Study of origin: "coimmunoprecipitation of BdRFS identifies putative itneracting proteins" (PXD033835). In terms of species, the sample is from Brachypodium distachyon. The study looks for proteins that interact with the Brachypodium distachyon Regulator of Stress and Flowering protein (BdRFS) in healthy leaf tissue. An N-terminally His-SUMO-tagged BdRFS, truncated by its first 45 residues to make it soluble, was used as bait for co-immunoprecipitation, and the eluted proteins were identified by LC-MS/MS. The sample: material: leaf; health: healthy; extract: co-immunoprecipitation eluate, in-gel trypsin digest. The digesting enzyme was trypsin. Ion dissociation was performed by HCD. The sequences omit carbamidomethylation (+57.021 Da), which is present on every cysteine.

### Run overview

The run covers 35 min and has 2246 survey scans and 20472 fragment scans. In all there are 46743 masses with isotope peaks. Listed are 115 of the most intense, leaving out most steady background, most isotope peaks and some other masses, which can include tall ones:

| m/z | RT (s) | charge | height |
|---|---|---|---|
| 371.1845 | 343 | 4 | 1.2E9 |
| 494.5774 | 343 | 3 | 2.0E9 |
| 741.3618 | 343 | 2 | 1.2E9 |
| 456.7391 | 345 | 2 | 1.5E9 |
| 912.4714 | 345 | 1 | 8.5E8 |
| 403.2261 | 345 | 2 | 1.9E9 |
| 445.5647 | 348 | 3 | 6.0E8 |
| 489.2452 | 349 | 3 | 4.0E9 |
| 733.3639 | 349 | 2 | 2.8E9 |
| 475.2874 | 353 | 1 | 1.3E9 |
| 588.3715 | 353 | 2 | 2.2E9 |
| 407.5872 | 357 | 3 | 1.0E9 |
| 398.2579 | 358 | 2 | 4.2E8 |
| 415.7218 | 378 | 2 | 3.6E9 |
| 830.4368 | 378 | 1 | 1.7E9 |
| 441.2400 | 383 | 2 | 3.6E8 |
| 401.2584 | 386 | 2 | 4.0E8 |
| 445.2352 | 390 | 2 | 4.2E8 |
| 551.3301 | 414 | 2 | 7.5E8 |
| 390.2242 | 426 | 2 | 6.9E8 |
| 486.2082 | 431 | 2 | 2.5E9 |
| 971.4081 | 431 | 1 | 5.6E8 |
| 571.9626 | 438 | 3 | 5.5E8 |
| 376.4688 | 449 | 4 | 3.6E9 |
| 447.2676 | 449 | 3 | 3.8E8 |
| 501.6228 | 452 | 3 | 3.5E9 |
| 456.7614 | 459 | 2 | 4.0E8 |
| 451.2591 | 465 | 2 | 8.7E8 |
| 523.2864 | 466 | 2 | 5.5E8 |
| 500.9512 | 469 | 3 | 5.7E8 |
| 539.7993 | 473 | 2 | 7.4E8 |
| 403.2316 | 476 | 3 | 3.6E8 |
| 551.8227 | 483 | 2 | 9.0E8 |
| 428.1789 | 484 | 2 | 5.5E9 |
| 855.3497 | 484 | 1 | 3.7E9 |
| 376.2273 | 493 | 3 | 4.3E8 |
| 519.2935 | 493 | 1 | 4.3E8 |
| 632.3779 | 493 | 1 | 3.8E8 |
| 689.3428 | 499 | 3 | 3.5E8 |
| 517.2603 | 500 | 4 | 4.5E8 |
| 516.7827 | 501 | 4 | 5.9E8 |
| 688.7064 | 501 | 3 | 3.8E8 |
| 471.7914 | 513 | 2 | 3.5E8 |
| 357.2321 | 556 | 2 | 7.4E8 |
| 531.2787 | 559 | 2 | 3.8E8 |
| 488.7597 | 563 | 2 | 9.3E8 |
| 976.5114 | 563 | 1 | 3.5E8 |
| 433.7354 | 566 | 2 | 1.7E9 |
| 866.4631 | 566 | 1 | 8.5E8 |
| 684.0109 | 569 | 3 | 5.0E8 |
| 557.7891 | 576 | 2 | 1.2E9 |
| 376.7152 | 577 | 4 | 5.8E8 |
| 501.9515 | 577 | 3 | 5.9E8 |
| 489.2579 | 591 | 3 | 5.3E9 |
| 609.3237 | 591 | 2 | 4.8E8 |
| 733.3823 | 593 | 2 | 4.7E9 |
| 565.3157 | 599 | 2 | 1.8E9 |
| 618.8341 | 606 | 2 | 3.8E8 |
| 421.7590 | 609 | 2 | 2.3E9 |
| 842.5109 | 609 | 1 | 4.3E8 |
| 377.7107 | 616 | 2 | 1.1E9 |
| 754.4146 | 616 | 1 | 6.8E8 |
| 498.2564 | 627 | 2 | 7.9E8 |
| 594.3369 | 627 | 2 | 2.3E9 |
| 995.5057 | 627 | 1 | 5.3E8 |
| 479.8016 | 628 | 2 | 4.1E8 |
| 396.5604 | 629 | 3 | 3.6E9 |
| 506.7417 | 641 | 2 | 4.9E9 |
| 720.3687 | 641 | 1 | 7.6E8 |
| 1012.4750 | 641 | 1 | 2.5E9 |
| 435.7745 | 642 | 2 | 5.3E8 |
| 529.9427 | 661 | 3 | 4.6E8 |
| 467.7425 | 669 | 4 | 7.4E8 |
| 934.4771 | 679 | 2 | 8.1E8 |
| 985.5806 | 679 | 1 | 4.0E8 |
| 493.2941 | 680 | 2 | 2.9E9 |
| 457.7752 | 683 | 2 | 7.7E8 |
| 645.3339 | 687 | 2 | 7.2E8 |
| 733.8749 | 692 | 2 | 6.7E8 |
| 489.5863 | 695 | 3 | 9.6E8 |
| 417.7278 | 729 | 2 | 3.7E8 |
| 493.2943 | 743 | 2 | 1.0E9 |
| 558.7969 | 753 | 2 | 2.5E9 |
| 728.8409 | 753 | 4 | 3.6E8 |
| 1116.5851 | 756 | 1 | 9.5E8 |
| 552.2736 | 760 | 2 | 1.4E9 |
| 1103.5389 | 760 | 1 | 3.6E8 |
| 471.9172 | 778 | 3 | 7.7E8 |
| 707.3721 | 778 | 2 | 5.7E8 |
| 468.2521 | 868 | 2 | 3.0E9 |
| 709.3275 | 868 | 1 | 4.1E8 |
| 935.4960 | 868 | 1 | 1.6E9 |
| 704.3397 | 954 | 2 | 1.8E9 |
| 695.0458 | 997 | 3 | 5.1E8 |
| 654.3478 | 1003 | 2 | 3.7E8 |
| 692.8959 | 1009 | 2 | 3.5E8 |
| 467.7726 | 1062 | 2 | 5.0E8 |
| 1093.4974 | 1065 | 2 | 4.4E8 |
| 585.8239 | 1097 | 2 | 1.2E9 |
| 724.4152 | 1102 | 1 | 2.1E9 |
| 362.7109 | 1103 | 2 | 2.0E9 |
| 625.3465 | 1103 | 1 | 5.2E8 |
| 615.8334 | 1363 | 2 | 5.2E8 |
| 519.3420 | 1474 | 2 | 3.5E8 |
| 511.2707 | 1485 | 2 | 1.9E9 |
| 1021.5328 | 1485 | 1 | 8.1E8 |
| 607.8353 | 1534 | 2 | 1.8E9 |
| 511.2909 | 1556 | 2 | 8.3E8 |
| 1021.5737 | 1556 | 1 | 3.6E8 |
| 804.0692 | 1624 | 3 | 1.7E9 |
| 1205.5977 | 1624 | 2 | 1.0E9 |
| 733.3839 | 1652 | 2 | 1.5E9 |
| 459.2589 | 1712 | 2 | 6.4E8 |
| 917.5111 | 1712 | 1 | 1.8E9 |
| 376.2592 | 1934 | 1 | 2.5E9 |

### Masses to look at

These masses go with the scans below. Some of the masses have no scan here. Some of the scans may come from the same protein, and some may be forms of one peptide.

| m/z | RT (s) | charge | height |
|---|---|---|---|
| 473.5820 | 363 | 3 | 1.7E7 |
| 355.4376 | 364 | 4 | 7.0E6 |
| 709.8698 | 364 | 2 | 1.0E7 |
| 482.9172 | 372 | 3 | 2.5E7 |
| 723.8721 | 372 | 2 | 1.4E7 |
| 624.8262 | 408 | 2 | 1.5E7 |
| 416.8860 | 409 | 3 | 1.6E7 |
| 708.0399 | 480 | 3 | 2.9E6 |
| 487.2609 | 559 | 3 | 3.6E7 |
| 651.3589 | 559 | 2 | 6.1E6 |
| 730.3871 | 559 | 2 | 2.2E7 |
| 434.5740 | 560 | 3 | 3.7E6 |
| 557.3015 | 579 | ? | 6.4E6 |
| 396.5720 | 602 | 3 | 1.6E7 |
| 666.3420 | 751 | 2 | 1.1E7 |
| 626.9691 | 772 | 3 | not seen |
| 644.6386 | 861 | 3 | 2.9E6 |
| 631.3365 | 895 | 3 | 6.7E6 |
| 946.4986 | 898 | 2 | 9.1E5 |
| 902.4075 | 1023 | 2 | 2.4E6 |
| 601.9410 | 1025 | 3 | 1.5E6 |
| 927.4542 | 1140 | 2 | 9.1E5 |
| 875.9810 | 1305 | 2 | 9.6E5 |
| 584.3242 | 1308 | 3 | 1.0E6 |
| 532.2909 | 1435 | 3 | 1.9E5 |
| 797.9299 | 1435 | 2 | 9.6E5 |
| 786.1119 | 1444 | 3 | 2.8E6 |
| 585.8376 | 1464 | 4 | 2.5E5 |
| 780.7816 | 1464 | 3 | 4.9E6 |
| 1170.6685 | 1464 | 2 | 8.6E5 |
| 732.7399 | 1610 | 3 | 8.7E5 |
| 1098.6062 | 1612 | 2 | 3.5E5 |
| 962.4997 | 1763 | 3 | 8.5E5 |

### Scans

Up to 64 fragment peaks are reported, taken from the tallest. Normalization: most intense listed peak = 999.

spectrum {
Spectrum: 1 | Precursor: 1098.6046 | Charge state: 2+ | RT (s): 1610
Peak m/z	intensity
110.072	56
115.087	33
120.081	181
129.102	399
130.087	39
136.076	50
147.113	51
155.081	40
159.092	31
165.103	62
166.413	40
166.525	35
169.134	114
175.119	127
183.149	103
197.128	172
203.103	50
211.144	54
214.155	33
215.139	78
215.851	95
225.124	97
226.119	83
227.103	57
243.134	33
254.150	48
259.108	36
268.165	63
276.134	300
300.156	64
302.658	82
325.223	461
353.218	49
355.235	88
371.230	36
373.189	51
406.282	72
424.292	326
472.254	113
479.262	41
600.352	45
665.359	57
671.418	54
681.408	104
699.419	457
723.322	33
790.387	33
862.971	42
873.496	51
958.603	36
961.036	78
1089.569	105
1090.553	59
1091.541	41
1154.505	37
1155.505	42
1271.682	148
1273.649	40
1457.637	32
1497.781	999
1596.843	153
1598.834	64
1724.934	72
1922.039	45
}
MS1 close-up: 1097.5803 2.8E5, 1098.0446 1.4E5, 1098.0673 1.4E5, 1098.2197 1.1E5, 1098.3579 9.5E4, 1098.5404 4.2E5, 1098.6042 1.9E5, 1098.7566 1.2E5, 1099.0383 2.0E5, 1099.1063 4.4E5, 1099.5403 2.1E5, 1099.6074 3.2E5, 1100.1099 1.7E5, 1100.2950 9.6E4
Possible identities:
* FQPVKVPEPSVDETIEILR [strong, 90%]
Ions assigned:
| m/z | ion |
|---|---|
| 175.119 | y1 |
| 873.496 | y7 |
| 1271.682 | y11 |
| 1497.781 | y13 |
| 1596.843 | y14 |
| 1724.934 | y15 |
| 862.971 | y15²⁺ |
| 961.036 | y17²⁺ |
| 276.134 | b2 |
| 373.189 | b3 |
| 472.254 | b4 |
| 600.352 | b5 |
| 699.419 | b6 |
| 259.108 | b2-NH3 |
| 681.408 | b6-H2O |
| 169.134 | PV-CO internal |
| 197.128 | PV internal |
| 215.139 | TI internal |
| 225.124 | IE-H2O internal |
| 226.119 | QP internal |
| 227.103 | PE internal |
| 243.134 | IE internal |
| 325.223 | PVK internal |
| 424.292 | PVKV internal |
| 120.081 | imm(F) |

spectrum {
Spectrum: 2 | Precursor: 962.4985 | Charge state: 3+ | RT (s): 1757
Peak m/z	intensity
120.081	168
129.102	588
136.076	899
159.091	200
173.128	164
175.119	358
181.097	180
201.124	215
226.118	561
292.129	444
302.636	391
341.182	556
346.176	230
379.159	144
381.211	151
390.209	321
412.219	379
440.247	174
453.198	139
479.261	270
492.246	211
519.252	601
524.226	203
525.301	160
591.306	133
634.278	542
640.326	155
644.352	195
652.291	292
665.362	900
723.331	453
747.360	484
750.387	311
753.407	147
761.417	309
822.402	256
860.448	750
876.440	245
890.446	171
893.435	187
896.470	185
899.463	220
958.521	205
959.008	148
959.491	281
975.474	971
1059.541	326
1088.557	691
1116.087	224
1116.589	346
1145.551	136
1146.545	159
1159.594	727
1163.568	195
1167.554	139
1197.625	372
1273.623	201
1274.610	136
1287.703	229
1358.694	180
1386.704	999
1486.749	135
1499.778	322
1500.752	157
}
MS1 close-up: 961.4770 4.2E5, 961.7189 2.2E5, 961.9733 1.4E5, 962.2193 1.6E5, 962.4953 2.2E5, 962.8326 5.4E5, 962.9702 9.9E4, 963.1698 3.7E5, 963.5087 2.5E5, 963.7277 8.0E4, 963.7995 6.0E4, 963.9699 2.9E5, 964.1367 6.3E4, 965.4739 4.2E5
Possible identities:
* LSYQYISDRFLPDKAIDLIDEAGSR [very strong, 99%]
Ions assigned:
| m/z | ion |
|---|---|
| 175.119 | y1 |
| 390.209 | y4 |
| 519.252 | y5 |
| 634.278 | y6 |
| 747.360 | y7 |
| 860.448 | y8 |
| 975.474 | y9 |
| 1088.557 | y10 |
| 1159.594 | y11 |
| 1287.703 | y12 |
| 644.352 | y12²⁺ |
| 1499.778 | y14 |
| 750.387 | y14²⁺ |
| 958.521 | y17²⁺ |
| 1059.541 | y19²⁺ |
| 1116.087 | y20²⁺ |
| 1197.625 | y21²⁺ |
| 201.124 | b2 |
| 492.246 | b4 |
| 1273.623 | b10 |
| 1386.704 | b11 |
| 899.463 | b15²⁺ |
| 346.176 | b3-H2O |
| 173.128 | a2 |
| 292.129 | YQ internal |
| 341.182 | PDK internal |
| 379.159 | SYQ internal |
| 525.301 | PDKAI internal |
| 640.326 | PDKAID internal |
| 120.081 | imm(F) |
| 136.076 | imm(Y) |
| 1116.589 | y20²⁺ isotope |
Probably co-isolated: VSPQPGVPPEEAGAAVAAESSTGTWTTVWTDGLTSLDR/4 at m/z 960.97, with b4 412.219, y5 591.306, b7 665.362, y7 761.417, y8 876.440, y10 1163.568, b16 1486.749

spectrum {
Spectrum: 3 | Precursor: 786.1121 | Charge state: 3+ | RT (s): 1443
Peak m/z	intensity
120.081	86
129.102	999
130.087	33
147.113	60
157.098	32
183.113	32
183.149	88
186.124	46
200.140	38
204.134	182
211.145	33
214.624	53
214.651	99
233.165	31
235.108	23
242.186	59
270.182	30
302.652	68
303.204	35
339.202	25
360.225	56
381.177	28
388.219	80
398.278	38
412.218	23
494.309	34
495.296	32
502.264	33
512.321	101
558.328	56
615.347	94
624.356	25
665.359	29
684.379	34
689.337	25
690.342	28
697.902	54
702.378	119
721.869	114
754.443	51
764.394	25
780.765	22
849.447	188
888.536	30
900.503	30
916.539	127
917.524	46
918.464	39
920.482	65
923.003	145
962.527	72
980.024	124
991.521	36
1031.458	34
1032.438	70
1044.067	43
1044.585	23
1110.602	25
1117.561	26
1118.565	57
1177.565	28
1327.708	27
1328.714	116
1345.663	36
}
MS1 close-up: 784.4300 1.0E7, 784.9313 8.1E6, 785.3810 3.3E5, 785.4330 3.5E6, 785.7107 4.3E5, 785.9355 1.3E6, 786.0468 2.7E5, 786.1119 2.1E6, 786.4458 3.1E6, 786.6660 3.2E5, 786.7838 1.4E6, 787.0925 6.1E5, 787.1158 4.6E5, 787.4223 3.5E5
Possible identities:
* VGLKNPNRPIASFIFSGPTGVGK [very strong, 99%]
Ions assigned:
| m/z | ion |
|---|---|
| 147.113 | y1 |
| 204.134 | y2 |
| 303.204 | y3 |
| 360.225 | y4 |
| 558.328 | y6 |
| 615.347 | y7 |
| 702.378 | y8 |
| 849.447 | y9 |
| 962.527 | y10 |
| 923.003 | y18²⁺ |
| 980.024 | y19²⁺ |
| 1044.067 | y20²⁺ |
| 157.098 | b2 |
| 270.182 | b3 |
| 398.278 | b4 |
| 512.321 | b5 |
| 624.356 | b12²⁺ |
| 697.902 | b13²⁺ |
| 754.443 | b14²⁺ |
| 130.087 | y1-NH3 |
| 186.124 | y2-H2O |
| 684.379 | y8-H2O |
| 494.309 | b5-H2O |
| 495.296 | b5-NH3 |
| 129.102 | a2 |
| 242.186 | a3 |
| 183.149 | PI-CO internal |
| 211.145 | PI internal |
| 235.108 | SF internal |
| 412.218 | PTGVG internal |
| 120.081 | imm(F) |

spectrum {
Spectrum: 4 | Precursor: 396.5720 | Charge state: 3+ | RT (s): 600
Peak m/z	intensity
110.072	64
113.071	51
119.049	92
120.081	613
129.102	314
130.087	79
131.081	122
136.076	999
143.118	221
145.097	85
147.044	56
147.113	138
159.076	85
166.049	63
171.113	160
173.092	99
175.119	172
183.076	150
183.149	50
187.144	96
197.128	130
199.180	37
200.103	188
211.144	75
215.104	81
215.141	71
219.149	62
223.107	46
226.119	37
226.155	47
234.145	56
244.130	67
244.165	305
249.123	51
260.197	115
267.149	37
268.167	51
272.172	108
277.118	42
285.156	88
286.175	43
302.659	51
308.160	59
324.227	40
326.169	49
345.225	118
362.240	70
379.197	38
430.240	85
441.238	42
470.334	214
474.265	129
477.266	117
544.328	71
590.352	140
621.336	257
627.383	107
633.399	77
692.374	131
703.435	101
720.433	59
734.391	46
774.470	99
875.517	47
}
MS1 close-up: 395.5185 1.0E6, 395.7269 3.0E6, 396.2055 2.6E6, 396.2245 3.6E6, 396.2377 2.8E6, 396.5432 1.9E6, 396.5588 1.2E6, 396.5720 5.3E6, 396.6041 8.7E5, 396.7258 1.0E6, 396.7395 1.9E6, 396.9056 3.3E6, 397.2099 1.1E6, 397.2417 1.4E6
Possible identities:
* AQITAIIDKSK [weak, 50%]
* AQITALIDKSK [weak, 50%]
These differ only by I and L, which have the same mass.
Ions assigned for the first candidate:
| m/z | ion |
|---|---|
| 147.113 | y1 |
| 234.145 | y2 |
| 362.240 | y3 |
| 477.266 | y4 |
| 590.352 | y5 |
| 703.435 | y6 |
| 774.470 | y7 |
| 875.517 | y8 |
| 200.103 | b2 |
| 129.102 | y1-H2O |
| 130.087 | y1-NH3 |
| 183.076 | b2-NH3 |

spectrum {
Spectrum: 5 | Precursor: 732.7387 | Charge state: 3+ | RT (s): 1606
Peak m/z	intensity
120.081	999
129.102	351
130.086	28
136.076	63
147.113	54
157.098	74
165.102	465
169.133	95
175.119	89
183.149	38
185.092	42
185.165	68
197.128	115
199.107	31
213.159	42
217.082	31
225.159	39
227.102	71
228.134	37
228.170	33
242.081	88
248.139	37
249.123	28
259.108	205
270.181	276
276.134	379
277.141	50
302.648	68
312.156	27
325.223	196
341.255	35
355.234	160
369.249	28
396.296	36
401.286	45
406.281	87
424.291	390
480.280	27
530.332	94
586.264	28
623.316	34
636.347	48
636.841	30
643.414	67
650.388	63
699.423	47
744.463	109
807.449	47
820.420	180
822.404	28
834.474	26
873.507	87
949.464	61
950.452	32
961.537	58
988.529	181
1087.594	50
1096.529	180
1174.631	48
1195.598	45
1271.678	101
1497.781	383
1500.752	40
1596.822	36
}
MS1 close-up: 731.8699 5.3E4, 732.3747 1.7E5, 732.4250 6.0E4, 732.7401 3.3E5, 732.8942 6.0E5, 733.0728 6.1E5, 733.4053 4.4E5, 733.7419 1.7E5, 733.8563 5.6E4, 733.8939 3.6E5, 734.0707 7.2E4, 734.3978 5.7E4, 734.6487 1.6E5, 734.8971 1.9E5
Same neutral mass as scan 1, at another charge and at about the same time. The peaks in common include scan 1's b2, b6, y1, y7, y11 and y13.
Possible identities:
* FQPVKVPEPSVDETIEILR [very strong, 99%]
Ions assigned:
| m/z | ion |
|---|---|
| 175.119 | y1 |
| 401.286 | y3 |
| 530.332 | y4 |
| 643.414 | y5 |
| 744.463 | y6 |
| 873.507 | y7 |
| 988.529 | y8 |
| 1087.594 | y9 |
| 1174.631 | y10 |
| 1271.678 | y11 |
| 636.347 | y11²⁺ |
| 1497.781 | y13 |
| 276.134 | b2 |
| 699.423 | b6 |
| 259.108 | b2-NH3 |
| 248.139 | a2 |
| 157.098 | PS-CO internal |
| 169.133 | PV-CO internal |
| 185.092 | PS internal |
| 197.128 | PV internal |
| 199.107 | PE-CO internal |
| 227.102 | PE internal |
| 228.170 | VK internal |
| 325.223 | PVK internal |
| 424.291 | PVKV internal |
| 650.388 | PVKVPE internal |
| 120.081 | imm(F) |

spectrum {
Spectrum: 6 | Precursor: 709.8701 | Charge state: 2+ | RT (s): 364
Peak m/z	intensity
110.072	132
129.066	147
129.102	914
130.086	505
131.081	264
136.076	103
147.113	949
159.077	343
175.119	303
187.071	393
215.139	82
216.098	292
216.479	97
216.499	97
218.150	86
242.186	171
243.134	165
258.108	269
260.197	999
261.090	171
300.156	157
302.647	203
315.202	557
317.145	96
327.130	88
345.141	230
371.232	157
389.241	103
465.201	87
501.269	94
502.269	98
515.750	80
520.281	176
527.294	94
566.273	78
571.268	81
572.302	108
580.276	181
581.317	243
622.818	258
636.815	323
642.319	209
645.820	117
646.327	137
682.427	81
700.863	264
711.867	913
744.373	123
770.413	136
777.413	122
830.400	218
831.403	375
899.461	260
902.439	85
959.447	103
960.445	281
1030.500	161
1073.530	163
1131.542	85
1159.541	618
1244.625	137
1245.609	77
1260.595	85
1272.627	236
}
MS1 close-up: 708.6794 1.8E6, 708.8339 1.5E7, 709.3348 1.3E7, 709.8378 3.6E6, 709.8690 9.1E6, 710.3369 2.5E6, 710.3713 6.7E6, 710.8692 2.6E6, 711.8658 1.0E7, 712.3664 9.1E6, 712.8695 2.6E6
Possible identities:
* AGELRDKEMELK [very strong, 99%]
Ions assigned:
| m/z | ion |
|---|---|
| 147.113 | y1 |
| 260.197 | y2 |
| 389.241 | y3 |
| 520.281 | y4 |
| 777.413 | y6 |
| 581.317 | y9²⁺ |
| 129.066 | b2 |
| 258.108 | b3 |
| 527.294 | b5 |
| 642.319 | b6 |
| 770.413 | b7 |
| 899.461 | b8 |
| 1030.500 | b9 |
| 515.750 | b9²⁺ |
| 1159.541 | b10 |
| 580.276 | b10²⁺ |
| 1272.627 | b11 |
| 636.815 | b11²⁺ |
| 129.102 | y1-H2O |
| 130.086 | y1-NH3 |
| 242.186 | y2-H2O |
| 371.232 | y3-H2O |
| 502.269 | y4-H2O |
| 571.268 | b10-H2O²⁺ |
| 1131.542 | a10 |
| 1244.625 | a11 |
| 700.863 | prec-H2O²⁺ |
| 159.077 | GE-CO internal |
| 187.071 | GE internal |
| 215.139 | EL-CO internal |
| 243.134 | EL internal |
| 261.090 | EM internal |
| 300.156 | GEL internal |

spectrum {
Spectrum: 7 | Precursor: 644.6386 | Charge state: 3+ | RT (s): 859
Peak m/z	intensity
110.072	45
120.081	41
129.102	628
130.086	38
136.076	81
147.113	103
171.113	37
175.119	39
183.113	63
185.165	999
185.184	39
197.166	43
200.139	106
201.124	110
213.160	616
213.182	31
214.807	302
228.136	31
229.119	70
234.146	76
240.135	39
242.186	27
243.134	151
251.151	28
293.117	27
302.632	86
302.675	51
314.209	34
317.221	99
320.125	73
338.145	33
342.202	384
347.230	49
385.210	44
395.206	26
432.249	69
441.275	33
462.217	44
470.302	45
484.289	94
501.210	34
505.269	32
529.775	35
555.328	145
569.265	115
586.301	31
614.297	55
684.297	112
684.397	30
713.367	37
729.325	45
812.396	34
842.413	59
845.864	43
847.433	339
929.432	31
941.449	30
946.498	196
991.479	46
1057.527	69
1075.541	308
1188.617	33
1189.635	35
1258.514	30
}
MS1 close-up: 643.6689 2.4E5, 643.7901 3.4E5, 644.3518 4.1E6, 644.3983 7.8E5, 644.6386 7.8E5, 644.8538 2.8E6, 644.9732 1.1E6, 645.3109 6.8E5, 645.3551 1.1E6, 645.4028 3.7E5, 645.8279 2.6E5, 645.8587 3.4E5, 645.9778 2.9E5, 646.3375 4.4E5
Possible identities:
* KIGFDLDSDEKDSSYGR [strong, 90%]
Ions assigned:
| m/z | ion |
|---|---|
| 175.119 | y1 |
| 395.206 | y3 |
| 569.265 | y5 |
| 684.297 | y6 |
| 812.396 | y7 |
| 941.449 | y8 |
| 1258.514 | y11 |
| 845.864 | y15²⁺ |
| 242.186 | b2 |
| 991.479 | b9 |
| 462.217 | y8-H2O²⁺ |
| 120.081 | imm(F) |
| 136.076 | imm(Y) |

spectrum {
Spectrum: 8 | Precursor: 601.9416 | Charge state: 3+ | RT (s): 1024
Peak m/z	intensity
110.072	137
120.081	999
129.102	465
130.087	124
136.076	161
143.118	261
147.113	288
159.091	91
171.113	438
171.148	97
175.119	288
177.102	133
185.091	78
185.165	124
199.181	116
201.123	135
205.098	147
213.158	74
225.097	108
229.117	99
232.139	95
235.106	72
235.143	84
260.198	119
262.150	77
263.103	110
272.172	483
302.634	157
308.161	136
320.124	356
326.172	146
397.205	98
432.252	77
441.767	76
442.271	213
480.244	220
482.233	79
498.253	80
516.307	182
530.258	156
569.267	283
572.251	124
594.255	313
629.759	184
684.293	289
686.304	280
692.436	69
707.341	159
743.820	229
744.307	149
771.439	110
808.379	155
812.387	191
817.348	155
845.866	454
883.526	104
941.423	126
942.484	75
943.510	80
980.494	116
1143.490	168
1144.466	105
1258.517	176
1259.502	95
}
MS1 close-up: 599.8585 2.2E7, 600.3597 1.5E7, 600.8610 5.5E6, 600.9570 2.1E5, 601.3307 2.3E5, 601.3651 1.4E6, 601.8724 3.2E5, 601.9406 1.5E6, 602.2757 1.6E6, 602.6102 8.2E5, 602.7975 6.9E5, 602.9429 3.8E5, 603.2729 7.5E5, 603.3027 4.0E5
Against scan 7, this peptide measures about 128.09 Da lighter. Recurring here: scan 7's y1, y5, y6, y7, y11 and y15²⁺.
Possible identities:
* IGFDLDSDEKDSSYGR [very strong, 99%]
Ions assigned:
| m/z | ion |
|---|---|
| 175.119 | y1 |
| 232.139 | y2 |
| 482.233 | y4 |
| 569.267 | y5 |
| 684.293 | y6 |
| 812.387 | y7 |
| 941.423 | y8 |
| 1143.490 | y10 |
| 572.251 | y10²⁺ |
| 1258.517 | y11 |
| 629.759 | y11²⁺ |
| 686.304 | y12²⁺ |
| 743.820 | y13²⁺ |
| 817.348 | y14²⁺ |
| 845.866 | y15²⁺ |
| 171.113 | b2 |
| 143.118 | a2 |
| 177.102 | GF-CO internal |
| 201.123 | DL-CO internal |
| 205.098 | GF internal |
| 229.117 | DL internal |
| 235.106 | FD-CO internal |
| 263.103 | FD internal |
| 320.124 | GFD internal |
| 120.081 | imm(F) |
| 136.076 | imm(Y) |

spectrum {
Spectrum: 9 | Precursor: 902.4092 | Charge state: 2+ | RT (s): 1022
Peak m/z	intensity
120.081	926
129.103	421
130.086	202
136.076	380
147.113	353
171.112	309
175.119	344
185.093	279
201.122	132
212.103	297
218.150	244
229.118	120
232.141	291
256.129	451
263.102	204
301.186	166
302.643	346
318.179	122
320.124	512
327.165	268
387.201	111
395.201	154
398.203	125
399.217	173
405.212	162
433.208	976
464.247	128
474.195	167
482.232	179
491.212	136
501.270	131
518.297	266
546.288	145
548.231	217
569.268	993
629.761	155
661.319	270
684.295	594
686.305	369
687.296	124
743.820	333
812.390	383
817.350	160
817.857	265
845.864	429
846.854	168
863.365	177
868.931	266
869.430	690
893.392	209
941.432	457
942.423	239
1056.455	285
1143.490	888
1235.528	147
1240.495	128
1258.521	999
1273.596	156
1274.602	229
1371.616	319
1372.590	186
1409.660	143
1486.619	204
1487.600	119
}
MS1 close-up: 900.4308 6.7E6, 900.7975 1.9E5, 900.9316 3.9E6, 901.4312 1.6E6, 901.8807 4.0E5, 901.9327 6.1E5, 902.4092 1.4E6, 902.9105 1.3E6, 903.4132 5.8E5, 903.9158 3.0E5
The same neutral mass as scan 8, in a different charge state and at about the same time. Recurring here: that scan's y8, y10, y11, y11²⁺, y12²⁺, y13²⁺, y14²⁺ and y15²⁺.
Possible identities:
* IGFDLDSDEKDSSYGR [very strong, 99%]
Ions assigned:
| m/z | ion |
|---|---|
| 175.119 | y1 |
| 232.141 | y2 |
| 395.201 | y3 |
| 482.232 | y4 |
| 569.268 | y5 |
| 684.295 | y6 |
| 812.390 | y7 |
| 941.432 | y8 |
| 1056.455 | y9 |
| 1143.490 | y10 |
| 1258.521 | y11 |
| 629.761 | y11²⁺ |
| 1371.616 | y12 |
| 686.305 | y12²⁺ |
| 1486.619 | y13 |
| 743.820 | y13²⁺ |
| 817.350 | y14²⁺ |
| 845.864 | y15²⁺ |
| 171.112 | b2 |
| 318.179 | b3 |
| 433.208 | b4 |
| 546.288 | b5 |
| 661.319 | b6 |
| 863.365 | b8 |
| 1235.528 | b11 |
| 1240.495 | y11-H2O |
| 405.212 | a4 |
| 518.297 | a5 |
| 893.392 | prec-H2O²⁺ |
| 201.122 | DL-CO internal |
| 229.118 | DL internal |
| 263.102 | FD internal |
| 320.124 | GFD internal |
| 491.212 | FDLD internal |
| 120.081 | imm(F) |
| 136.076 | imm(Y) |
| 817.857 | y14²⁺ isotope |

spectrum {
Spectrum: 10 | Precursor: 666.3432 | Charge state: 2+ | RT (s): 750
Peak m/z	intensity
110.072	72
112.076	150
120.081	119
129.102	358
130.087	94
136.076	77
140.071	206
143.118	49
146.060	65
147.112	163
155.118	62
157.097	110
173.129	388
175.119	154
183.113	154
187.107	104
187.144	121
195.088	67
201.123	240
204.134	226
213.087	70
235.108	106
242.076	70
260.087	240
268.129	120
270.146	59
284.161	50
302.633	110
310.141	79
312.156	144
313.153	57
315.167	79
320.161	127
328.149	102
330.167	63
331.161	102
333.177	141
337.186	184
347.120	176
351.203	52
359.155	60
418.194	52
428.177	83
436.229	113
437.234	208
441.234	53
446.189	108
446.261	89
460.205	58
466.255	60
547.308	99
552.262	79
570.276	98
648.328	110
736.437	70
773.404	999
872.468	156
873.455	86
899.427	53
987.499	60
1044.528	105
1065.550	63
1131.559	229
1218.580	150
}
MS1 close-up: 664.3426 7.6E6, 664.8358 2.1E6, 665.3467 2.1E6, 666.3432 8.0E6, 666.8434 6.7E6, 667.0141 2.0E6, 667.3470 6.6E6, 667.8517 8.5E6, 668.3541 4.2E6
Possible identities:
* ISSGDVPETIEGK [very strong, 99%]
Ions assigned:
| m/z | ion |
|---|---|
| 147.112 | y1 |
| 204.134 | y2 |
| 333.177 | y3 |
| 446.261 | y4 |
| 547.308 | y5 |
| 773.404 | y7 |
| 872.468 | y8 |
| 987.499 | y9 |
| 1044.528 | y10 |
| 1131.559 | y11 |
| 1218.580 | y12 |
| 201.123 | b2 |
| 460.205 | b5 |
| 129.102 | y1-H2O |
| 130.087 | y1-NH3 |
| 187.107 | y2-NH3 |
| 315.167 | y3-H2O |
| 330.167 | y6-NH3²⁺ |
| 183.113 | b2-H2O |
| 270.146 | b3-H2O |
| 173.129 | a2 |
| 242.076 | SGD-H2O internal |
| 260.087 | SGD internal |
| 310.141 | PET-H2O internal |
| 312.156 | DVP internal |
| 328.149 | PET internal |
| 347.120 | SSGD internal |
| 359.155 | SGDV internal |
| 441.234 | PETI internal |
| 570.276 | PETIE internal |

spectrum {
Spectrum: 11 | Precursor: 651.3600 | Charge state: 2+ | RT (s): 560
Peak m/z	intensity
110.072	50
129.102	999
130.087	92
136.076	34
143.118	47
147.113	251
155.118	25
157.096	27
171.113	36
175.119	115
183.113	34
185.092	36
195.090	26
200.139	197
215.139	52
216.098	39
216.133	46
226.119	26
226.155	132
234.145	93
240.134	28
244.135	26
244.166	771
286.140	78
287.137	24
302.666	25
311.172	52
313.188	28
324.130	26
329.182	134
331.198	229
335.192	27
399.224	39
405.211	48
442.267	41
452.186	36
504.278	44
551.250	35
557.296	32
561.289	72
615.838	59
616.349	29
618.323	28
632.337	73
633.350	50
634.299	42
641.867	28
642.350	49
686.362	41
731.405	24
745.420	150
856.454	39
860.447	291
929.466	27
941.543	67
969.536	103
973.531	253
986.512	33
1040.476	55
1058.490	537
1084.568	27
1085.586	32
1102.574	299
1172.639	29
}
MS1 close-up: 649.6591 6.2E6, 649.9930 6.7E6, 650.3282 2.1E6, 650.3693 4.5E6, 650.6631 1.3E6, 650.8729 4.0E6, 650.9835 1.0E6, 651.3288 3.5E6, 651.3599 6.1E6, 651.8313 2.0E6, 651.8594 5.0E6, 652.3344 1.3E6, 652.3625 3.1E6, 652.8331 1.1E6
Possible identities:
* AKEIDLQVTER [very strong, 99%]
Ions assigned:
| m/z | ion |
|---|---|
| 175.119 | y1 |
| 405.211 | y3 |
| 504.278 | y4 |
| 632.337 | y5 |
| 745.420 | y6 |
| 860.447 | y7 |
| 973.531 | y8 |
| 1102.574 | y9 |
| 615.838 | y10²⁺ |
| 200.139 | b2 |
| 329.182 | b3 |
| 442.267 | b4 |
| 557.296 | b5 |
| 287.137 | y2-NH3 |
| 1084.568 | y9-H2O |
| 183.113 | b2-NH3 |
| 311.172 | b3-H2O |
| 642.350 | prec-H2O²⁺ |

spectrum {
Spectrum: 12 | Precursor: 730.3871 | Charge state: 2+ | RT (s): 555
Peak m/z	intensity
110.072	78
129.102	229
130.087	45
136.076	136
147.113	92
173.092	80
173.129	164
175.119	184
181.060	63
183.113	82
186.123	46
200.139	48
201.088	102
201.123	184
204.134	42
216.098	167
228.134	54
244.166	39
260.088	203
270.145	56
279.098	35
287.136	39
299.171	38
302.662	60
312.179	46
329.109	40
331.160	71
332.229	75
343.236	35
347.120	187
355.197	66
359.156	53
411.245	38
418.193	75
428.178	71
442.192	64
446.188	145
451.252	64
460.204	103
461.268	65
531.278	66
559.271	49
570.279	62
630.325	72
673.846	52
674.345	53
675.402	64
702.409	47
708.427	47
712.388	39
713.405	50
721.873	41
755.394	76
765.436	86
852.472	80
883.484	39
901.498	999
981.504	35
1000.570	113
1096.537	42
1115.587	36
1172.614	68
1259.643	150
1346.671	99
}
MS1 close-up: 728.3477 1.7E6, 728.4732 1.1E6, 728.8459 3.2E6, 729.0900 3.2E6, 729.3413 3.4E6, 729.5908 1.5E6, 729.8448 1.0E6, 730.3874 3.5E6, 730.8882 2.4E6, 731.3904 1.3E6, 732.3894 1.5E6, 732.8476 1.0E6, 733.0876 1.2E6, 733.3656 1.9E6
Against scan 10, the neutral mass is about 128.09 Da heavier. Recurring here: scan 10's b2, b5 and y1. Shifted by that mass: scan 10's y2 to 332.229 (y3 here), y3 to 461.268 (y4 here), y5 to 675.402 (y6 here), y7 to 901.498 (y8 here), y8 to 1000.570 (y9 here).
Possible identities:
* ISSGDVPETIEGKK [very strong, 98%]
Ions assigned:
| m/z | ion |
|---|---|
| 147.113 | y1 |
| 332.229 | y3 |
| 461.268 | y4 |
| 675.402 | y6 |
| 901.498 | y8 |
| 451.252 | y8²⁺ |
| 1000.570 | y9 |
| 1115.587 | y10 |
| 1172.614 | y11 |
| 1259.643 | y12 |
| 630.325 | y12²⁺ |
| 1346.671 | y13 |
| 673.846 | y13²⁺ |
| 201.123 | b2 |
| 460.204 | b5 |
| 559.271 | b6 |
| 129.102 | y1-H2O |
| 130.087 | y1-NH3 |
| 883.484 | y8-H2O |
| 183.113 | b2-H2O |
| 270.145 | b3-H2O |
| 442.192 | b5-H2O |
| 173.129 | a2 |
| 531.278 | a6 |
| 721.873 | prec-NH3²⁺ |
| 186.123 | GK internal |
| 260.088 | SGD internal |
| 347.120 | SSGD internal |
| 359.156 | SGDV internal |
| 570.279 | PETIE internal |
| 674.345 | y13²⁺ isotope |

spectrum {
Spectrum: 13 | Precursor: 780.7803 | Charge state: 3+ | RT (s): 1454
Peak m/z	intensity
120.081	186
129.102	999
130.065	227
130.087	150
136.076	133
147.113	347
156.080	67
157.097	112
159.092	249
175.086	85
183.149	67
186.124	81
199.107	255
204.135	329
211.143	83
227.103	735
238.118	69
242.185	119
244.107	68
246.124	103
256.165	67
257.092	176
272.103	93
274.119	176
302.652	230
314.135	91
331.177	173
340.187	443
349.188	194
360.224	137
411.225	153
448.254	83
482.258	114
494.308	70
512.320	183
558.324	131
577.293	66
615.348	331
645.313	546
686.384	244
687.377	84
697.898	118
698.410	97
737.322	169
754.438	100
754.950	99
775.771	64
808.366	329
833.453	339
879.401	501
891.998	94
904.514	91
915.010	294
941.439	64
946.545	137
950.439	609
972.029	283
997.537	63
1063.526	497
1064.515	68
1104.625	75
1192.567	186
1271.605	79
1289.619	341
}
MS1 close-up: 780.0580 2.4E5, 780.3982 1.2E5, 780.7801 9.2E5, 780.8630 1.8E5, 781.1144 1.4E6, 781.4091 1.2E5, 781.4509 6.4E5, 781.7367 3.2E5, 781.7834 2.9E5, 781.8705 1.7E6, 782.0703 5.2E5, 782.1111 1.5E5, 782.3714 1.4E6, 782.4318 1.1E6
Possible identities:
* VGLKNPNRPIASFIFAGPTGVGK [very strong, 99%]
Ions assigned:
| m/z | ion |
|---|---|
| 147.113 | y1 |
| 204.135 | y2 |
| 360.224 | y4 |
| 558.324 | y6 |
| 615.348 | y7 |
| 686.384 | y8 |
| 833.453 | y9 |
| 915.010 | y18²⁺ |
| 972.029 | y19²⁺ |
| 157.097 | b2 |
| 512.320 | b5 |
| 697.898 | b13²⁺ |
| 754.438 | b14²⁺ |
| 891.998 | b17²⁺ |
| 130.087 | y1-NH3 |
| 186.124 | y2-H2O |
| 494.308 | b5-H2O |
| 129.102 | a2 |
| 242.185 | a3 |
| 120.081 | imm(F) |

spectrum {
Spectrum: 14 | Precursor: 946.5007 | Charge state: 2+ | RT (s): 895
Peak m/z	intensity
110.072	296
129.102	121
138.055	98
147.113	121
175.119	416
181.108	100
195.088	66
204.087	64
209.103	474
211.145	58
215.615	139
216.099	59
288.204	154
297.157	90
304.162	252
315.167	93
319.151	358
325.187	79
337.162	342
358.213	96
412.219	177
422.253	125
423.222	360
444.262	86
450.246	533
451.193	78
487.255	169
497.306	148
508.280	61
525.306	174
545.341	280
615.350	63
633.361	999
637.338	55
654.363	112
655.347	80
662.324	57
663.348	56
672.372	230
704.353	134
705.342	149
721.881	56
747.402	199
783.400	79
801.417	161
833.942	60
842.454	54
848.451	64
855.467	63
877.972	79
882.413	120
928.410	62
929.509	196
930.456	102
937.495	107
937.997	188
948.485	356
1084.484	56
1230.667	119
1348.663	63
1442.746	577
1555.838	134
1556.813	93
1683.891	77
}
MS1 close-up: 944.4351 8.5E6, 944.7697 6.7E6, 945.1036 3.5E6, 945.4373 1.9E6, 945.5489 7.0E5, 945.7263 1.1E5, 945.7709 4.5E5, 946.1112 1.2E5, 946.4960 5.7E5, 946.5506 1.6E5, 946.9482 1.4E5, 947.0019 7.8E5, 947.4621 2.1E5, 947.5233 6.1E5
Possible identities:
* HAQLPDEAKELDKELR [very strong, 99%]
Ions assigned:
| m/z | ion |
|---|---|
| 175.119 | y1 |
| 288.204 | y2 |
| 545.341 | y4 |
| 1230.667 | y10 |
| 1442.746 | y12 |
| 721.881 | y12²⁺ |
| 1555.838 | y13 |
| 1683.891 | y14 |
| 842.454 | y14²⁺ |
| 877.972 | y15²⁺ |
| 209.103 | b2 |
| 337.162 | b3 |
| 450.246 | b4 |
| 662.324 | b6 |
| 833.942 | y14-NH3²⁺ |
| 319.151 | b3-H2O |
| 181.108 | a2 |
| 422.253 | a4 |
| 937.495 | prec-H2O²⁺ |
| 211.145 | LP internal |
| 110.072 | imm(H) |
| 937.997 | prec-H2O²⁺ isotope |

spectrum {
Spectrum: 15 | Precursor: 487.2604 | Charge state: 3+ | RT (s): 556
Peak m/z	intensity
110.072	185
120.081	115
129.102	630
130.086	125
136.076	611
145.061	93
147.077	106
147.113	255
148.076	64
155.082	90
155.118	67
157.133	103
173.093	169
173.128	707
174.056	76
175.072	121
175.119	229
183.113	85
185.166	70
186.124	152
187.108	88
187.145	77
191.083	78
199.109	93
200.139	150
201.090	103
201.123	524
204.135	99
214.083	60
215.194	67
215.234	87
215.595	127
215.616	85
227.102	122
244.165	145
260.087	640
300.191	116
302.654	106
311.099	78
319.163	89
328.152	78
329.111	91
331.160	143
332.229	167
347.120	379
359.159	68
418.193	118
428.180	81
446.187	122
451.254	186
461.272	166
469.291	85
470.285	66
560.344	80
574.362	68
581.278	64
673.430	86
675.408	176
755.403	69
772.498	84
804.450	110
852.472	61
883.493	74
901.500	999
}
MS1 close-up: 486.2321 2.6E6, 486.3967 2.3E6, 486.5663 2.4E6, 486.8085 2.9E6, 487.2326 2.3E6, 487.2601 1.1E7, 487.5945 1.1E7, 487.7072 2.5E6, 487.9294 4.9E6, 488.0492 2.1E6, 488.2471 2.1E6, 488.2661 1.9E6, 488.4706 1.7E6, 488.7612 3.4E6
Same neutral mass as scan 12, at another charge and at about the same time. Recurring here: scan 12's b2, y1, y3, y4, y6, y8 and y8²⁺.
Possible identities:
* ISSGDVPETIEGKK [very strong, 98%]
Ions assigned:
| m/z | ion |
|---|---|
| 147.113 | y1 |
| 332.229 | y3 |
| 461.272 | y4 |
| 574.362 | y5 |
| 675.408 | y6 |
| 804.450 | y7 |
| 901.500 | y8 |
| 451.254 | y8²⁺ |
| 201.123 | b2 |
| 129.102 | y1-H2O |
| 130.086 | y1-NH3 |
| 883.493 | y8-H2O |
| 183.113 | b2-H2O |
| 173.128 | a2 |
| 260.087 | SGD internal |
| 328.152 | PET internal |
| 347.120 | SSGD internal |
| 359.159 | SGDV internal |

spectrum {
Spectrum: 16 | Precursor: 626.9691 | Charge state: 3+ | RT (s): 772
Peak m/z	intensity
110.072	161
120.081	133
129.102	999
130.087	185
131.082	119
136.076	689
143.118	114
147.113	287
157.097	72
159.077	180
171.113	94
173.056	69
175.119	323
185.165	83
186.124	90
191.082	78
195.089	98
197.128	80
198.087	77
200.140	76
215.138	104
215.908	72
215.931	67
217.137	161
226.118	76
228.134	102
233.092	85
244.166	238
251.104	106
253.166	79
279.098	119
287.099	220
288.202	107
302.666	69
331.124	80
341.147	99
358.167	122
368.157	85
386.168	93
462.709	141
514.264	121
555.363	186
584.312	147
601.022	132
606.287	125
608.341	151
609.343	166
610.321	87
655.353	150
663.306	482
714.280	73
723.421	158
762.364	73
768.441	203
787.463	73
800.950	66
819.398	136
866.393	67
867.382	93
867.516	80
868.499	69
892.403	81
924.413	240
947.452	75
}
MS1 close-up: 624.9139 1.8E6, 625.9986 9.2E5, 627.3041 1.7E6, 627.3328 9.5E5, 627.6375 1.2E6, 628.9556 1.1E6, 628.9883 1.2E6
Possible identities:
* MIGETTEAVGAGVGGGSSGNK [strong, 90%]
Ions assigned:
| m/z | ion |
|---|---|
| 147.113 | y1 |
| 131.082 | y2²⁺ |
| 606.287 | y7 |
| 663.306 | y8 |
| 762.364 | y9 |
| 819.398 | y10 |
| 947.452 | y12 |
| 129.102 | y1-H2O |
| 130.087 | y1-NH3 |
| 217.137 | a2 |

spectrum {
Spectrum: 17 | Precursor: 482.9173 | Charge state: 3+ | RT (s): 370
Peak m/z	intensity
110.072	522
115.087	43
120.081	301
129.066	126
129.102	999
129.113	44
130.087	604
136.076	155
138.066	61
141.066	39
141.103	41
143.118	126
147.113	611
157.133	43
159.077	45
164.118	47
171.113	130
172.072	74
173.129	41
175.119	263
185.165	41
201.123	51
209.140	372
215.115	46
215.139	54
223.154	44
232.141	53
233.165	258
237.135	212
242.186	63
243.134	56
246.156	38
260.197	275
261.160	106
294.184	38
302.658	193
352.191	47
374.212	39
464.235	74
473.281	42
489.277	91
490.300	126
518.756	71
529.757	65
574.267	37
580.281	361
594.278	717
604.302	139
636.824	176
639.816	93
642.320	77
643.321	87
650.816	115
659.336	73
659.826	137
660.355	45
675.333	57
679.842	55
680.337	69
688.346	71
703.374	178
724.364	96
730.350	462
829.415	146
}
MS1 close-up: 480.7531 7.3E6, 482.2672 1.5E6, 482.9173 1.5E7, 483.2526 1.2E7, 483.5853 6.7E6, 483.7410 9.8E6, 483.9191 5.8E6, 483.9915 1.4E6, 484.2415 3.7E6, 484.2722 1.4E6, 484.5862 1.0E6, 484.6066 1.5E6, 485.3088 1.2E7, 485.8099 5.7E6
Possible identities:
* AGELRDREMELK [very strong, 99%]
Ions assigned:
| m/z | ion |
|---|---|
| 147.113 | y1 |
| 260.197 | y2 |
| 688.346 | y11²⁺ |
| 129.066 | b2 |
| 642.320 | b6 |
| 464.235 | b8²⁺ |
| 529.757 | b9²⁺ |
| 594.278 | b10²⁺ |
| 650.816 | b11²⁺ |
| 129.102 | y1-H2O |
| 130.087 | y1-NH3 |
| 242.186 | y2-H2O |
| 679.842 | y11-NH3²⁺ |
| 129.113 | imm(R) |

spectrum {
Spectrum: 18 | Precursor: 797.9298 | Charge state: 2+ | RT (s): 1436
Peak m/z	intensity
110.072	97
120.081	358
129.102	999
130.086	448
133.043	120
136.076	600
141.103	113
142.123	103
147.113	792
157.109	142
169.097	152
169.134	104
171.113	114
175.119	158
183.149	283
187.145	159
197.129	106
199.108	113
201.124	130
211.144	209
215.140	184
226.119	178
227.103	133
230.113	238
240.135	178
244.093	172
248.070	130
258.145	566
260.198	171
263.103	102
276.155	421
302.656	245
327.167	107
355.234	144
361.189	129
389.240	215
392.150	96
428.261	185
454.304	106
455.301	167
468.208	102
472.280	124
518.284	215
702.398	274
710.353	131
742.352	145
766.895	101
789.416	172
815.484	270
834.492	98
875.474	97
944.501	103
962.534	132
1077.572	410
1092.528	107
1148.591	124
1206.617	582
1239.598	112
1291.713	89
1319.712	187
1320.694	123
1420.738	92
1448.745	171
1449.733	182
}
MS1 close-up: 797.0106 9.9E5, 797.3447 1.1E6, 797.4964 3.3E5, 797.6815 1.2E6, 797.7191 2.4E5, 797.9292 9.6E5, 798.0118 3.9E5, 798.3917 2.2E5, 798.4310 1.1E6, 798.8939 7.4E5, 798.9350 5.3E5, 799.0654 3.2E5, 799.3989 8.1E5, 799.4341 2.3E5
Possible identities:
* RPYSVVLFDEIEK [very strong, 99%]
Ions assigned:
| m/z | ion |
|---|---|
| 147.113 | y1 |
| 276.155 | y2 |
| 389.240 | y3 |
| 518.284 | y4 |
| 702.398 | b6 |
| 815.484 | b7 |
| 962.534 | b8 |
| 1077.572 | b9 |
| 1206.617 | b10 |
| 1319.712 | b11 |
| 1448.745 | b12 |
| 129.102 | y1-H2O |
| 130.086 | y1-NH3 |
| 258.145 | y2-H2O |
| 1420.738 | y12-H2O |
| 1291.713 | a11 |
| 789.416 | prec-NH3²⁺ |
| 263.103 | FD internal |
| 120.081 | imm(F) |
| 136.076 | imm(Y) |

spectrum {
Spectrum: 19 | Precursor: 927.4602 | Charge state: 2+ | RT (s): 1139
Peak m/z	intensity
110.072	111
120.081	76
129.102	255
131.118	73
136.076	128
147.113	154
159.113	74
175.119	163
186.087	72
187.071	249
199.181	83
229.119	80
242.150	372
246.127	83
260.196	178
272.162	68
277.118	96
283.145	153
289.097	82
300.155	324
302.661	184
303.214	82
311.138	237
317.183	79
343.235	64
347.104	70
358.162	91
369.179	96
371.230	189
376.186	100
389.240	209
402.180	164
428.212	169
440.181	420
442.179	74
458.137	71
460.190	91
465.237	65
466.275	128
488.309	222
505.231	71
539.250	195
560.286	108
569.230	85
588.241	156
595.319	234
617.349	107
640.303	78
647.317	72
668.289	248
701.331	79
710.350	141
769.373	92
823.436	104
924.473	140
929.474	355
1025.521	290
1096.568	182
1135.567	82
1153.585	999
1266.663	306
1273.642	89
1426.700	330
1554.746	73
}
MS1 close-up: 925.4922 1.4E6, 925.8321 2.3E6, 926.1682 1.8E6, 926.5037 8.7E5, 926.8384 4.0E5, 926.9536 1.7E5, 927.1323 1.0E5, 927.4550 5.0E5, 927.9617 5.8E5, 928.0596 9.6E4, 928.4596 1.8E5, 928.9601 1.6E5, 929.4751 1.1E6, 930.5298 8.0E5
Possible identities:
* GELQCIGATTLDEYRK [moderate, 70%]
* GELQCIGATTIDEYRK [very weak, 25%]
These differ only by I and L, which have the same mass.
Ions assigned for the first candidate:
| m/z | ion |
|---|---|
| 147.113 | y1 |
| 303.214 | y2 |
| 466.275 | y3 |
| 595.319 | y4 |
| 710.350 | y5 |
| 823.436 | y6 |
| 924.473 | y7 |
| 1025.521 | y8 |
| 1096.568 | y9 |
| 1153.585 | y10 |
| 1266.663 | y11 |
| 1426.700 | y12 |
| 1554.746 | y13 |
| 187.071 | b2 |
| 300.155 | b3 |
| 428.212 | b4 |
| 588.241 | b5 |
| 701.331 | b6 |
| 129.102 | y1-H2O |
| 1135.567 | y10-H2O |
| 769.373 | y13-NH3²⁺ |
| 272.162 | a3 |
| 229.119 | LD internal |
| 242.150 | LQ internal |
| 289.097 | QC internal |
| 358.162 | LDE internal |
| 402.180 | LQC internal |
| 136.076 | imm(Y) |

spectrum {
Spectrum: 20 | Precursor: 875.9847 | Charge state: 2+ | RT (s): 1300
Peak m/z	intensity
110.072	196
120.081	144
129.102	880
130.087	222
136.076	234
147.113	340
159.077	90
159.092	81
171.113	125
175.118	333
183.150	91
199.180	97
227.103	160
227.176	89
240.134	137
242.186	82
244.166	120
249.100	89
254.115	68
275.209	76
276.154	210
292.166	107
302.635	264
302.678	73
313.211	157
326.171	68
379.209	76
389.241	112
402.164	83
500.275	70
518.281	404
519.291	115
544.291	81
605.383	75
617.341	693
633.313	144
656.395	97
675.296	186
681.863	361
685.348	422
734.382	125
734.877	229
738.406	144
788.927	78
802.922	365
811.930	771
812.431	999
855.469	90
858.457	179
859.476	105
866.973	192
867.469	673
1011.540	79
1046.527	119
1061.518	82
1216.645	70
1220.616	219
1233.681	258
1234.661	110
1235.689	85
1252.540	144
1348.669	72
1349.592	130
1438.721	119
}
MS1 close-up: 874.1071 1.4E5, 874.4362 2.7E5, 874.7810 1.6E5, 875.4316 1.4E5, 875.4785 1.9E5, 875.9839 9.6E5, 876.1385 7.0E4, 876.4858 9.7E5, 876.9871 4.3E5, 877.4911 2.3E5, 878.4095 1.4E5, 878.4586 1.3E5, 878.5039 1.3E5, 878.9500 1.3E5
Compared with scan 18, the neutral mass is about 156.11 Da heavier. Recurring here: that scan's y1, y2, y3 and y4. Moved by the same mass: scan 18's b9 to 1233.681 (b10 here).
Possible identities:
* RRPYSVVLFDEIEK [strong, 90%]
Ions assigned:
| m/z | ion |
|---|---|
| 147.113 | y1 |
| 276.154 | y2 |
| 389.241 | y3 |
| 518.281 | y4 |
| 633.313 | y5 |
| 1438.721 | y12 |
| 313.211 | b2 |
| 1233.681 | b10 |
| 617.341 | b10²⁺ |
| 681.863 | b11²⁺ |
| 738.406 | b12²⁺ |
| 802.922 | b13²⁺ |
| 129.102 | y1-H2O |
| 130.087 | y1-NH3 |
| 500.275 | y4-H2O |
| 788.927 | y13-H2O²⁺ |
| 1216.645 | b10-NH3 |
| 866.973 | prec-H2O²⁺ |
| 867.469 | prec-NH3²⁺ |
| 120.081 | imm(F) |
| 136.076 | imm(Y) |

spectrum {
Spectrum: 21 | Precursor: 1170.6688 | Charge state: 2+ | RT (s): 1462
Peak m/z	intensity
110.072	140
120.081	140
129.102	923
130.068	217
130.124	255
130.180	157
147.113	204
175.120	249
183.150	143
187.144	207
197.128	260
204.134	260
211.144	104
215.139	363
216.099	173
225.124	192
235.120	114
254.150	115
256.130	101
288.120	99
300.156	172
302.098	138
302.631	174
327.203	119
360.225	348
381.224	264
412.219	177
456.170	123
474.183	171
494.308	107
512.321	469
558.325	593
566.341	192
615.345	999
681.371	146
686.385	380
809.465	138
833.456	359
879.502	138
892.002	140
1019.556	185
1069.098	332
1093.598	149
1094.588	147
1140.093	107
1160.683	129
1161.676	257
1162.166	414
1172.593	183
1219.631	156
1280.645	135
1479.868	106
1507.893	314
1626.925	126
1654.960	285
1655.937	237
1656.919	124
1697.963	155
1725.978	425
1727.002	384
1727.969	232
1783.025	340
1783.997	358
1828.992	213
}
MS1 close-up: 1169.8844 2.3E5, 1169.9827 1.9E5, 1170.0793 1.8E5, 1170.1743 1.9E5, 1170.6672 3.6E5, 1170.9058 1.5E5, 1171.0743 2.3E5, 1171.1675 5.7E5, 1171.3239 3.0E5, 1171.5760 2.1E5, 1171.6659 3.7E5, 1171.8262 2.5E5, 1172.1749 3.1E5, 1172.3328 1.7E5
The same neutral mass as scan 13, at another charge and at about the same time. Recurring here: scan 13's b17²⁺, y1, y2, y4, y6, y7, y8 and y9.
Possible identities:
* VGLKNPNRPIASFIFAGPTGVGK [very strong, 99%]
Ions assigned:
| m/z | ion |
|---|---|
| 147.113 | y1 |
| 204.134 | y2 |
| 360.225 | y4 |
| 558.325 | y6 |
| 615.345 | y7 |
| 686.385 | y8 |
| 833.456 | y9 |
| 1093.598 | y11 |
| 809.465 | y16²⁺ |
| 1828.992 | y18 |
| 512.321 | b5 |
| 879.502 | b8 |
| 1160.683 | b11 |
| 1507.893 | b14 |
| 1654.960 | b15 |
| 1725.978 | b16 |
| 1783.025 | b17 |
| 892.002 | b17²⁺ |
| 1019.556 | b20²⁺ |
| 1069.098 | b21²⁺ |
| 494.308 | b5-H2O |
| 129.102 | a2 |
| 1161.676 | prec-H2O²⁺ |
| 1162.166 | prec-NH3²⁺ |
| 183.150 | PI-CO internal |
| 211.144 | PI internal |
| 256.130 | GPT internal |
| 412.219 | PTGVG internal |
| 120.081 | imm(F) |

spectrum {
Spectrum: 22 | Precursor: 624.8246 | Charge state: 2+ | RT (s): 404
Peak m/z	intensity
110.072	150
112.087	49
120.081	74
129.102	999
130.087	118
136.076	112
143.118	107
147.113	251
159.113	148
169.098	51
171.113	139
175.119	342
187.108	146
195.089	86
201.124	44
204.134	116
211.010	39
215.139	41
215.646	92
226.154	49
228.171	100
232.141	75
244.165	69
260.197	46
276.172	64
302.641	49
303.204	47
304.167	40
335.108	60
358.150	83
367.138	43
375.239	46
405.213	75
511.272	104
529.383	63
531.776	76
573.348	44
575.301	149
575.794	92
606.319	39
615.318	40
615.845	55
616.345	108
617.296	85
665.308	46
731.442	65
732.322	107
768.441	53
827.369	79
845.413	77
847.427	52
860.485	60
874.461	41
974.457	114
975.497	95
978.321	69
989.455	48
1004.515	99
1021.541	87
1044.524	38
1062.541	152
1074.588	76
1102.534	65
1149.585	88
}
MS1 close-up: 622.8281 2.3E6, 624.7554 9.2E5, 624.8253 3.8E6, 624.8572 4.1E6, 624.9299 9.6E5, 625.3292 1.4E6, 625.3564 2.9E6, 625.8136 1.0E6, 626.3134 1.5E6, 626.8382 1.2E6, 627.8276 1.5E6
Possible identities:
* VSSDESDRLLK [very strong, 99%]
Ions assigned:
| m/z | ion |
|---|---|
| 147.113 | y1 |
| 260.197 | y2 |
| 529.383 | y4 |
| 731.442 | y6 |
| 860.485 | y7 |
| 1062.541 | y9 |
| 531.776 | y9²⁺ |
| 1149.585 | y10 |
| 187.108 | b2 |
| 989.455 | b9 |
| 1102.534 | b10 |
| 129.102 | y1-H2O |
| 130.087 | y1-NH3 |
| 1044.524 | y9-H2O |
| 169.098 | b2-H2O |
| 159.113 | a2 |
| 112.087 | imm(R-NH3) |

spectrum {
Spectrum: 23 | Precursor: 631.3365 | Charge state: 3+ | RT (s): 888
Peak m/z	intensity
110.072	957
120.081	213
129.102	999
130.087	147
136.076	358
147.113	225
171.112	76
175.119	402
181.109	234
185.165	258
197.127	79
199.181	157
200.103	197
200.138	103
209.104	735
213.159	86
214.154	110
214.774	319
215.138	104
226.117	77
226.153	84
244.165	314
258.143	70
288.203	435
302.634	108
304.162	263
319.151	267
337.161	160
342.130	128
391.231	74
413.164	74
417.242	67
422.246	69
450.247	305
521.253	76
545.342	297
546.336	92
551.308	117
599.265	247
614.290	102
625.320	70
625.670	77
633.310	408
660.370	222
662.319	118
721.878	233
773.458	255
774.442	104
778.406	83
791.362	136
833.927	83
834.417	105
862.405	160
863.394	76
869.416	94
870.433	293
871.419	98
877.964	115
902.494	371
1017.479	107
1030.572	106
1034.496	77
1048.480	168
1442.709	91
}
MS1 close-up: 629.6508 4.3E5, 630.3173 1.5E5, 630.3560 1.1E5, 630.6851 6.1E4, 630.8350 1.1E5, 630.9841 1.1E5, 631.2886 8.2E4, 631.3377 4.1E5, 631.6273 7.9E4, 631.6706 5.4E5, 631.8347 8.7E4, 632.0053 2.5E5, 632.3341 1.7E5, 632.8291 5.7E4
The same neutral mass as scan 14, at another charge and at about the same time. Shared peaks include that scan's b3, b4, b6, y1, y2, y4, y12²⁺ and y15²⁺.
Possible identities:
* HAQLPDEAKELDKELR [very strong, 99%]
Ions assigned:
| m/z | ion |
|---|---|
| 175.119 | y1 |
| 288.203 | y2 |
| 417.242 | y3 |
| 545.342 | y4 |
| 660.370 | y5 |
| 773.458 | y6 |
| 902.494 | y7 |
| 1030.572 | y8 |
| 551.308 | y9²⁺ |
| 721.878 | y12²⁺ |
| 778.406 | y13²⁺ |
| 877.964 | y15²⁺ |
| 209.104 | b2 |
| 337.161 | b3 |
| 450.247 | b4 |
| 662.319 | b6 |
| 791.362 | b7 |
| 862.405 | b8 |
| 833.927 | y14-NH3²⁺ |
| 319.151 | b3-H2O |
| 181.109 | a2 |
| 625.320 | prec-H2O³⁺ |
| 625.670 | prec-NH3³⁺ |
| 200.103 | AQ internal |
| 200.138 | AK internal |
| 258.143 | KE internal |
| 342.130 | PDE internal |
| 413.164 | PDEA internal |
| 110.072 | imm(H) |

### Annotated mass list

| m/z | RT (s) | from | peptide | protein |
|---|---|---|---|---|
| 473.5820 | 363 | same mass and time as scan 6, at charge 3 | AGELRDKEMELK | a variant or close relative of Clp R domain-containing protein (I1ITH3) |
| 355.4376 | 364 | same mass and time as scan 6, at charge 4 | AGELRDKEMELK | a variant or close relative of Clp R domain-containing protein (I1ITH3) |
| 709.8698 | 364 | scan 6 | AGELRDKEMELK | a variant or close relative of Clp R domain-containing protein (I1ITH3) |
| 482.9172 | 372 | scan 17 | AGELRDREMELK | Clp R domain-containing protein (I1ITH3) |
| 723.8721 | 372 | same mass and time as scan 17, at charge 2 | AGELRDREMELK | Clp R domain-containing protein (I1ITH3) |
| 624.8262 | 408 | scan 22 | VSSDESDRLLK | a variant or close relative of Clp R domain-containing protein (I1ITH3) |
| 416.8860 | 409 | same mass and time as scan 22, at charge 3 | VSSDESDRLLK | a variant or close relative of Clp R domain-containing protein (I1ITH3) |
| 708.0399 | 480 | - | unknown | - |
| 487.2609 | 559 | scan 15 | ISSGDVPETIEGKK | Clp R domain-containing protein (I1ITH3) |
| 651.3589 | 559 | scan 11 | AKEIDLQVTER | a variant or close relative of Clp R domain-containing protein (I1ITH3) |
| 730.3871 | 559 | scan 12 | ISSGDVPETIEGKK | Clp R domain-containing protein (I1ITH3) |
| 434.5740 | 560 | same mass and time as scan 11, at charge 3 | AKEIDLQVTER | a variant or close relative of Clp R domain-containing protein (I1ITH3) |
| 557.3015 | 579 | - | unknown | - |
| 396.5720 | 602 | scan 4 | AQITAIIDKSK (I or L uncertain) | Clp R domain-containing protein (I1ITH3) |
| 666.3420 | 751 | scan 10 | ISSGDVPETIEGK | Clp R domain-containing protein (I1ITH3) |
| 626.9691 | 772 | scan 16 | MIGETTEAVGAGVGGGSSGNK | Clp R domain-containing protein (I1ITH3) |
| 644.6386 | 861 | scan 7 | KIGFDLDSDEKDSSYGR | Clp R domain-containing protein (I1ITH3) |
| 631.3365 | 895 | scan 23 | HAQLPDEAKELDKELR | a variant or close relative of Clp R domain-containing protein (I1ITH3) |
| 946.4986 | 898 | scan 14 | HAQLPDEAKELDKELR | a variant or close relative of Clp R domain-containing protein (I1ITH3) |
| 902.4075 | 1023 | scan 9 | IGFDLDSDEKDSSYGR | Clp R domain-containing protein (I1ITH3) |
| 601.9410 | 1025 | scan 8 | IGFDLDSDEKDSSYGR | Clp R domain-containing protein (I1ITH3) |
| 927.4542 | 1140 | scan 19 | GELQCIGATTLDEYRK (I or L uncertain) | Clp R domain-containing protein (I1ITH3) |
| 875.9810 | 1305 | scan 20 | RRPYSVVLFDEIEK | Clp R domain-containing protein (I1ITH3) |
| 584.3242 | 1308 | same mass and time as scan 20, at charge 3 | RRPYSVVLFDEIEK | Clp R domain-containing protein (I1ITH3) |
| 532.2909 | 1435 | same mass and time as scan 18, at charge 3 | RPYSVVLFDEIEK | Clp R domain-containing protein (I1ITH3) |
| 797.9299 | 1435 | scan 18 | RPYSVVLFDEIEK | Clp R domain-containing protein (I1ITH3) |
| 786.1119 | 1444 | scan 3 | VGLKNPNRPIASFIFSGPTGVGK | a variant or close relative of Clp R domain-containing protein (I1ITH3) |
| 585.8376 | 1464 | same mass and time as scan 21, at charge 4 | VGLKNPNRPIASFIFAGPTGVGK | Clp R domain-containing protein (I1ITH3) |
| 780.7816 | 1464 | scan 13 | VGLKNPNRPIASFIFAGPTGVGK | Clp R domain-containing protein (I1ITH3) |
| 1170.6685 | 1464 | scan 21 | VGLKNPNRPIASFIFAGPTGVGK | Clp R domain-containing protein (I1ITH3) |
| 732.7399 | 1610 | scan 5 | FQPVKVPEPSVDETIEILR | Clp R domain-containing protein (I1ITH3) |
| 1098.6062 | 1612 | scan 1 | FQPVKVPEPSVDETIEILR | Clp R domain-containing protein (I1ITH3) |
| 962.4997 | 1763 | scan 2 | LSYQYISDRFLPDKAIDLIDEAGSR | Clp R domain-containing protein (I1ITH3) |

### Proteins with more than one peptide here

- Scans 1, 2, 3, 4, 5, 6, 7, 8, 9, 10, 11, 12, 13, 14, 15, 16, 17, 18, 19, 20, 21, 22 and 23: 18 peptides of Clp R domain-containing protein (LOC100825356, I1ITH3) or of its close relatives.